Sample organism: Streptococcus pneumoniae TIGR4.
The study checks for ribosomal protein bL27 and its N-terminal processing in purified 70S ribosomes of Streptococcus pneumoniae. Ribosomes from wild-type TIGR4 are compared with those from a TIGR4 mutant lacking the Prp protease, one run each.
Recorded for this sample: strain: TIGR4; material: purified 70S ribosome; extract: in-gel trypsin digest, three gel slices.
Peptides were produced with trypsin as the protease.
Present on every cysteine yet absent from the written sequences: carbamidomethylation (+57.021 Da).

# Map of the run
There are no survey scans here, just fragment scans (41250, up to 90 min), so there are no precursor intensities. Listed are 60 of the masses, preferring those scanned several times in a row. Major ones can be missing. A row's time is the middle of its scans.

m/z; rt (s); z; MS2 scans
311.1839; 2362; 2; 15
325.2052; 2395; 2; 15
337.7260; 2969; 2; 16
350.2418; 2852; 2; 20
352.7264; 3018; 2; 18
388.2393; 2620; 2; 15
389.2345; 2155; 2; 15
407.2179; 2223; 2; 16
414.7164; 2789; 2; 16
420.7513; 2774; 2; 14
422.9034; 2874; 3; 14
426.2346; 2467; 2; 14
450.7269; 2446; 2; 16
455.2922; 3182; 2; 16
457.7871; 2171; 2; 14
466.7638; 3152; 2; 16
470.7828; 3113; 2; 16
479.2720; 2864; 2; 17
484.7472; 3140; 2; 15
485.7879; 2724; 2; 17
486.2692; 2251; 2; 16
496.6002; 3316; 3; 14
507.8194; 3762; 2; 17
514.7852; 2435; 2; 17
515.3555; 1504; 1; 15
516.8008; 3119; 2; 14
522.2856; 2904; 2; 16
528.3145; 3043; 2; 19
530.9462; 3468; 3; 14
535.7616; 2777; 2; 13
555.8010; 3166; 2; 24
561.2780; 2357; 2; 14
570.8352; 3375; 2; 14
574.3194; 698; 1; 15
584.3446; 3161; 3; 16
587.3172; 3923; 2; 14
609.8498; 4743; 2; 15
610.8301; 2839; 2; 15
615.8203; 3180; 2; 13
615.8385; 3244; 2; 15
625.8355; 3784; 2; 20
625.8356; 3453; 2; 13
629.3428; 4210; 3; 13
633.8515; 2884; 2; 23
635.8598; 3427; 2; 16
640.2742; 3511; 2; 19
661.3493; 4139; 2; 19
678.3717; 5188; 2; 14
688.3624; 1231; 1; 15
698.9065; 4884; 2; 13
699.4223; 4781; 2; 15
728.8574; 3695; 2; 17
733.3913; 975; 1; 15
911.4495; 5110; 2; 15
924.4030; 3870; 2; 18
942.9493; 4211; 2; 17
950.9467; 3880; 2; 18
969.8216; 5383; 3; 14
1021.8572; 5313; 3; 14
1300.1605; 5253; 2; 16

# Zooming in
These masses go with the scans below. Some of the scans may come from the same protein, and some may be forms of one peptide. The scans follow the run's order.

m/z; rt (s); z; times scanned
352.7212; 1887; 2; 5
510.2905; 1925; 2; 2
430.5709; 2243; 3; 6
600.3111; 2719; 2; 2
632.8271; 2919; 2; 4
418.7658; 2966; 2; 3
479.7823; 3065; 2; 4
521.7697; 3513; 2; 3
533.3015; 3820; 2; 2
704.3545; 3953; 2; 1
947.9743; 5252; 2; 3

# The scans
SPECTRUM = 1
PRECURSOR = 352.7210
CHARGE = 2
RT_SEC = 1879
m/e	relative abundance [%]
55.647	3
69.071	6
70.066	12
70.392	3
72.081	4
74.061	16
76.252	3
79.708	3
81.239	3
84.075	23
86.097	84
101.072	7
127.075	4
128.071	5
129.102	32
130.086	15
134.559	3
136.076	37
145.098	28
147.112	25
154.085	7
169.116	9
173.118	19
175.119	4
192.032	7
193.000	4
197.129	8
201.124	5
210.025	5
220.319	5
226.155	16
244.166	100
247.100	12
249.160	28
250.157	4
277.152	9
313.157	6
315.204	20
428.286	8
Peaks accounted for: -
Matches: no peptide assigned

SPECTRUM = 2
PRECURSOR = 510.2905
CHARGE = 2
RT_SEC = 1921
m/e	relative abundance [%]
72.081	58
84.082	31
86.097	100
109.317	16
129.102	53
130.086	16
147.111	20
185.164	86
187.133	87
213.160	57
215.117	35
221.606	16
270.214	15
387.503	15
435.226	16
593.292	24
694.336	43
Peaks accounted for: 86.097 -> immonium L/I, 185.164 -> a2, 72.081 -> immonium V, 213.160 -> b2, 129.102 -> y1-H2O, 694.336 -> y8, 84.082 -> immonium K-NH3, 593.292 -> y7, 147.111 -> y1, 130.086 -> y1-NH3, 435.226 -> y5
Matches:
* VLLTGTSGSGK, 99%
Source protein: Drug efflux ABC transporter, ATP-binding/permease protein (SP_1342, A0A0H2UQF5)

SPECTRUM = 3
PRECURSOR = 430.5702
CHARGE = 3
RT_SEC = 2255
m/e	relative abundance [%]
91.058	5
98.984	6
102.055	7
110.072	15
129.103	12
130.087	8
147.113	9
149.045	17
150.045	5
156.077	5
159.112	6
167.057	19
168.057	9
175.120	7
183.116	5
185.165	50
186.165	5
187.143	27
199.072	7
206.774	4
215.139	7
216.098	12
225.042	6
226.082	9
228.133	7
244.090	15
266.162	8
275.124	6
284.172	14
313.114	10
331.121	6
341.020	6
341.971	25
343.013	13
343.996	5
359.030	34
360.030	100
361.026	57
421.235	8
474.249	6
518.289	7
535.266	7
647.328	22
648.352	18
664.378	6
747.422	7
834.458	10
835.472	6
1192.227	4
Peaks accounted for: 185.165 -> a2, 648.352 -> y5, 110.072 -> immonium H, 284.172 -> y2, 129.103 -> y1-H2O, 313.114 -> int NES-H2O, 834.458 -> y7, 147.113 -> y1, 421.235 -> y3, 266.162 -> y2-H2O, 130.087 -> y1-NH3, 535.266 -> y4, 747.422 -> y6, 102.055 -> immonium E, 331.121 -> int NES, 186.165 -> a2 13C
Matches:
* VINESVINHHK, 99%
Source protein: Uncharacterized protein (SP_1145, A0A0H2UQ82)

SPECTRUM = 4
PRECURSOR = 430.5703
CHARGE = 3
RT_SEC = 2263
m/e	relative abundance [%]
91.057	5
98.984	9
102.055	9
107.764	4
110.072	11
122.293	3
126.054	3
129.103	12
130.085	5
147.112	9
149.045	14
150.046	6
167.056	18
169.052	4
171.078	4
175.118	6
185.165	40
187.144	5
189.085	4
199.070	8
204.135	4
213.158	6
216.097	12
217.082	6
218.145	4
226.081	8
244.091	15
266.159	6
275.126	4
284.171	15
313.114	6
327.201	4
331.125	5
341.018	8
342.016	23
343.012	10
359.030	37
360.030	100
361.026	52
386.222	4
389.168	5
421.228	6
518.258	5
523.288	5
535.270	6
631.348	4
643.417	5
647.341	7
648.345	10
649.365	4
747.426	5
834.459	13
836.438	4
Same precursor as scan 3 and at about the same time. Recurring here: that scan's y1, y2, y3, y4, y6 and y7.
Peaks accounted for: 185.165 -> a2, 284.171 -> y2, 834.459 -> y7, 129.103 -> y1-H2O, 110.072 -> immonium H, 147.112 -> y1, 102.055 -> immonium E, 266.159 -> y2-H2O, 313.114 -> int NES-H2O, 213.158 -> b2, 535.270 -> y4, 421.228 -> y3, 331.125 -> int NES, 747.426 -> y6, 389.168 -> int NHH, 130.085 -> y1-NH3, 327.201 -> b3
Matches:
* VINESVINHHK, 99%
Source protein: Uncharacterized protein (SP_1145, A0A0H2UQ82)

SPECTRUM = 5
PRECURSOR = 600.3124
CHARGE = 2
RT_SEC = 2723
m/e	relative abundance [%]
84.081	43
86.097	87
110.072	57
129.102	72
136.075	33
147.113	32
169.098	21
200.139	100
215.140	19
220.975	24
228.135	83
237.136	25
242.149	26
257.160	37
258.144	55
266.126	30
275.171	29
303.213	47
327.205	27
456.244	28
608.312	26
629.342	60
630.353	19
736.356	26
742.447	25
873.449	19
Peaks accounted for: 200.139 -> a2, 86.097 -> immonium L/I, 228.135 -> b2, 129.102 -> y1-H2O, 110.072 -> immonium H, 258.144 -> y2-NH3, 84.081 -> immonium K-NH3, 257.160 -> y2-H2O, 147.113 -> y1, 266.126 -> int HQ, 275.171 -> y2, 327.205 -> b3, 608.312 -> y5, 736.356 -> y6, 237.136 -> int VH
Matches:
* NLVHQAFDQK, 99%
Source protein: histidine kinase (pnpS, A0A0H2US41)

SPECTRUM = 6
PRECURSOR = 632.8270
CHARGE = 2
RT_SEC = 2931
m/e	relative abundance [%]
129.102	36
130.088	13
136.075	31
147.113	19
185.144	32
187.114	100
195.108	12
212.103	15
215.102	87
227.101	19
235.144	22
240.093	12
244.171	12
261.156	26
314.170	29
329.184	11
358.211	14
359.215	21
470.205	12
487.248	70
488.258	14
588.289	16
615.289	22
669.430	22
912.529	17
Peaks accounted for: 215.102 -> b2, 487.248 -> y4, 129.102 -> y1-H2O, 136.075 -> immonium Y, 314.170 -> b3, 261.156 -> y2, 147.113 -> y1, 227.101 -> int PE, 588.289 -> y5, 130.088 -> y1-NH3
Matches:
* DVVYSITPENK, 99%
Source protein: Drug efflux ABC transporter, ATP-binding/permease protein (SP_1342, A0A0H2UQF5)

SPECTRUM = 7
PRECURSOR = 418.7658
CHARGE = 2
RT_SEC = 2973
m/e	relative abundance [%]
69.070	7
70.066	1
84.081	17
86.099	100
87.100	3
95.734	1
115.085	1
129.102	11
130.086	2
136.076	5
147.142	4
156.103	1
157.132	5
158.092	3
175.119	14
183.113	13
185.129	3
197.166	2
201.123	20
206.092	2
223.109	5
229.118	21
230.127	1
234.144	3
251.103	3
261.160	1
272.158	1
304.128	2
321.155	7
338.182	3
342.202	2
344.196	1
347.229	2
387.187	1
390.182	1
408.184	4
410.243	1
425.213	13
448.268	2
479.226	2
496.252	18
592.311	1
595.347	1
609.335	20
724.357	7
Peaks accounted for: 86.099 -> immonium L/I, 84.081 -> immonium K-NH3, 129.102 -> y1-H2O, 234.144 -> y2, 347.229 -> y3, 130.086 -> y1-NH3, 448.268 -> y4, 595.347 -> y5
Matches:
* KLFTLSK, 98%
Source protein: Uncharacterized protein (SP_1145, A0A0H2UQ82)
Likely interfering peptide: IDLASYR [z=2] - 175.119 -> y1, 229.118 -> b2, 338.182 -> y2, 342.202 -> b3, 425.213 -> y3, 496.252 -> y4, 609.335 -> y5

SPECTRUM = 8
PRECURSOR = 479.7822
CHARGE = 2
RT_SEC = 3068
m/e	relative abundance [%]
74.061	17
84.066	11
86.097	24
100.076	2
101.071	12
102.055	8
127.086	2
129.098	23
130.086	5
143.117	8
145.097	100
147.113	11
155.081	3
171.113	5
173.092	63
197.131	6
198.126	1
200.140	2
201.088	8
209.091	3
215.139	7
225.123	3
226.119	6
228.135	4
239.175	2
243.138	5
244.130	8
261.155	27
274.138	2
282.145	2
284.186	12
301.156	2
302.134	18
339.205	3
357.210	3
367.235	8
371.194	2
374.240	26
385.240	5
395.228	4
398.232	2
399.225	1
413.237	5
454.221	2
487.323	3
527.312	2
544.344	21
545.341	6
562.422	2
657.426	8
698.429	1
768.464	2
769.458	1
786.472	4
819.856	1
Peaks accounted for: 145.097 -> a2, 173.092 -> b2, 261.155 -> y2, 374.240 -> y3, 86.097 -> immonium L/I, 544.344 -> y5, 302.134 -> b3, 74.061 -> a1, 147.113 -> y1, 102.055 -> immonium E, 657.426 -> y6, 244.130 -> y2-NH3, 201.088 -> int AE, 143.117 -> int IG-CO, 130.086 -> y1-NH3, 171.113 -> int IG, 413.237 -> int EIGI, 228.135 -> int LN, 786.472 -> y7, 357.210 -> y3-NH3, 487.323 -> y4, 155.081 -> b2-H2O, 371.194 -> int AEIG, 768.464 -> y7-H2O, 274.138 -> a3, 200.140 -> int LN-CO, 527.312 -> y5-NH3
Matches:
* TAEIGILNK, 99%
Source protein: Uncharacterized protein (SP_1145, A0A0H2UQ82)

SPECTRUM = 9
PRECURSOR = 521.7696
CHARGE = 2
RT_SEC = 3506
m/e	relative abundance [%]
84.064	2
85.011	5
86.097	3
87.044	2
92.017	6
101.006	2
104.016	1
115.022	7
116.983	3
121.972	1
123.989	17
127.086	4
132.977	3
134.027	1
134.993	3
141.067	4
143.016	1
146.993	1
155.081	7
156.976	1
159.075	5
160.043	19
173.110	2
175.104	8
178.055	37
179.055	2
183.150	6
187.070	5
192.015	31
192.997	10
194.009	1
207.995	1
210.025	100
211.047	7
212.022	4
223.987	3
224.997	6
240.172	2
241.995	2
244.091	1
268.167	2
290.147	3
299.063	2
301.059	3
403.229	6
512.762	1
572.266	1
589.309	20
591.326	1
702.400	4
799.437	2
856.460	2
Peaks accounted for: 589.309 -> y4, 403.229 -> y3, 159.075 -> a2, 187.070 -> b2, 702.400 -> y5, 86.097 -> immonium L/I, 290.147 -> y2, 856.460 -> y7, 799.437 -> y6, 244.091 -> b3, 512.762 -> precursor-H2O++
Matches:
* GEGPIWIDR, 90%
Source protein: Uncharacterized protein (SP_1145, A0A0H2UQ82)

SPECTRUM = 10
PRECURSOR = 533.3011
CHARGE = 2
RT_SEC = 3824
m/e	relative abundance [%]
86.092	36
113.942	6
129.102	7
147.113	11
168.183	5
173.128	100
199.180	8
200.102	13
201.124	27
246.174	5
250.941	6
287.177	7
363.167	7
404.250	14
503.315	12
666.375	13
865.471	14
Peaks accounted for: 173.128 -> a2, 201.124 -> b2, 404.250 -> y4, 865.471 -> y8, 666.375 -> y6, 200.102 -> int AQ, 503.315 -> y5, 147.113 -> y1, 363.167 -> int AQY, 129.102 -> y1-H2O
Matches:
* SLAQYVSGLK, 99%
Source protein: histidine kinase (pnpS, A0A0H2US41)

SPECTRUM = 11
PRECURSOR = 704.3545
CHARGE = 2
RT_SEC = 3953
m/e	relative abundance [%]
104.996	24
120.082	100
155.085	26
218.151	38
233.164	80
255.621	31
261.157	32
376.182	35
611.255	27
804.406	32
Peaks accounted for: 120.082 -> immonium F, 233.164 -> a2, 218.151 -> y2, 376.182 -> b3, 261.157 -> b2, 804.406 -> y8
Matches:
* IFDLDGDAETLAK, 90%
Source protein: Branched-chain amino acid ABC transporter, ATP-binding protein (livG, A0A0H2UP92)

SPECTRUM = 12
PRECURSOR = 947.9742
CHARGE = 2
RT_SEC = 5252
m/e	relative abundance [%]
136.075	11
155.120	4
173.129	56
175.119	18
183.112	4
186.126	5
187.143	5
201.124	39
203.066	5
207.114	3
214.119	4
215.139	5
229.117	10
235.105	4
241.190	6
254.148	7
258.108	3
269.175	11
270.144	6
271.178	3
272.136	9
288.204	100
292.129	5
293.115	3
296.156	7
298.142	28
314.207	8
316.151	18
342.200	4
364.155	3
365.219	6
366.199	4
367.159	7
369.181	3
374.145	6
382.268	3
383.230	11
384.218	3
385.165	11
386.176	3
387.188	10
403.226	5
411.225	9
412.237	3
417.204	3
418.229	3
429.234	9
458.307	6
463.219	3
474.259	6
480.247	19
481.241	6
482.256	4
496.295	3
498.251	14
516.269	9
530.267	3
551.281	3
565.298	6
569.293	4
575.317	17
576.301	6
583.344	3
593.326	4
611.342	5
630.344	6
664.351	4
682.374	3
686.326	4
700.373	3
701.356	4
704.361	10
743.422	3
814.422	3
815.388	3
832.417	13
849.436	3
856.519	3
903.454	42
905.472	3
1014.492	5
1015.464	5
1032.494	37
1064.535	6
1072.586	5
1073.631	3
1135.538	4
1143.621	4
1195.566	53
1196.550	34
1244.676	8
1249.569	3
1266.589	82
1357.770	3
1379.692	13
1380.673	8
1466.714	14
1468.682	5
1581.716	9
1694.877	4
Peaks accounted for: 288.204 -> y2, 1266.589 -> y11, 173.129 -> a2, 1195.566 -> y10, 903.454 -> y8, 201.124 -> b2, 1032.494 -> y9, 298.142 -> int LDS-H2O, 316.151 -> int LDS, 175.119 -> y1, 575.317 -> y5, 498.251 -> b5-H2O, 1466.714 -> y13, 1379.692 -> y12, 832.417 -> y7, 136.075 -> immonium Y, 229.117 -> int LD, 704.361 -> y6, 387.188 -> int DSIA, 411.225 -> b4-H2O, 516.269 -> b5, 1581.716 -> y14, 429.234 -> b4, 314.207 -> b3, 611.342 -> b6-H2O, 203.066 -> int DS, 1014.492 -> y9-H2O, 403.226 -> y3, 1015.464 -> y9-NH3, 183.112 -> b2-H2O, 682.374 -> b7-H2O, 815.388 -> y7-NH3, 271.178 -> y2-NH3, 293.115 -> int YE, 258.108 -> int QE, 1249.569 -> y11-NH3
Matches:
* SILDSIAYEAQETADLR, 99%
Source protein: Uncharacterized protein (SP_1145, A0A0H2UQ82)

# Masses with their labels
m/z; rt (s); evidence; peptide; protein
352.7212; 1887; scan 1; no label; -
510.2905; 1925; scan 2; VLLTGTSGSGK; Drug efflux ABC transporter, ATP-binding/permease protein (A0A0H2UQF5)
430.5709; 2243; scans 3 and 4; VINESVINHHK; Uncharacterized protein (A0A0H2UQ82)
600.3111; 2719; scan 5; NLVHQAFDQK; pnpS
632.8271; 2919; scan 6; DVVYSITPENK; Drug efflux ABC transporter, ATP-binding/permease protein (A0A0H2UQF5)
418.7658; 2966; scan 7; KLFTLSK; Uncharacterized protein (A0A0H2UQ82)
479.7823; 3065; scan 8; TAEIGILNK; Uncharacterized protein (A0A0H2UQ82)
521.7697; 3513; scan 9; GEGPIWIDR; Uncharacterized protein (A0A0H2UQ82)
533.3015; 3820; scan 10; SLAQYVSGLK; pnpS
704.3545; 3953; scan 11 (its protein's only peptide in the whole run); IFDLDGDAETLAK; livG (rests on one peptide)
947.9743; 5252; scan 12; SILDSIAYEAQETADLR; Uncharacterized protein (A0A0H2UQ82)

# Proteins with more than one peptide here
- Scans 2 and 6: 2 peptides of Drug efflux ABC transporter, ATP-binding/permease protein (SP_1342, A0A0H2UQF5). These scans cover residues 332-342 and 355-365 of its 535 residues.
- Scans 3, 4, 7, 8, 9 and 12: 5 peptides of Uncharacterized protein (SP_1145, A0A0H2UQ82). These scans cover residues 2-10, 37-43, 114-130, 248-258 and 370-378 of its 396 residues.
- Scans 5 and 10: 2 peptides of histidine kinase (pnpS, A0A0H2US41). These scans cover residues 81-90 and 158-167 of its 443 residues.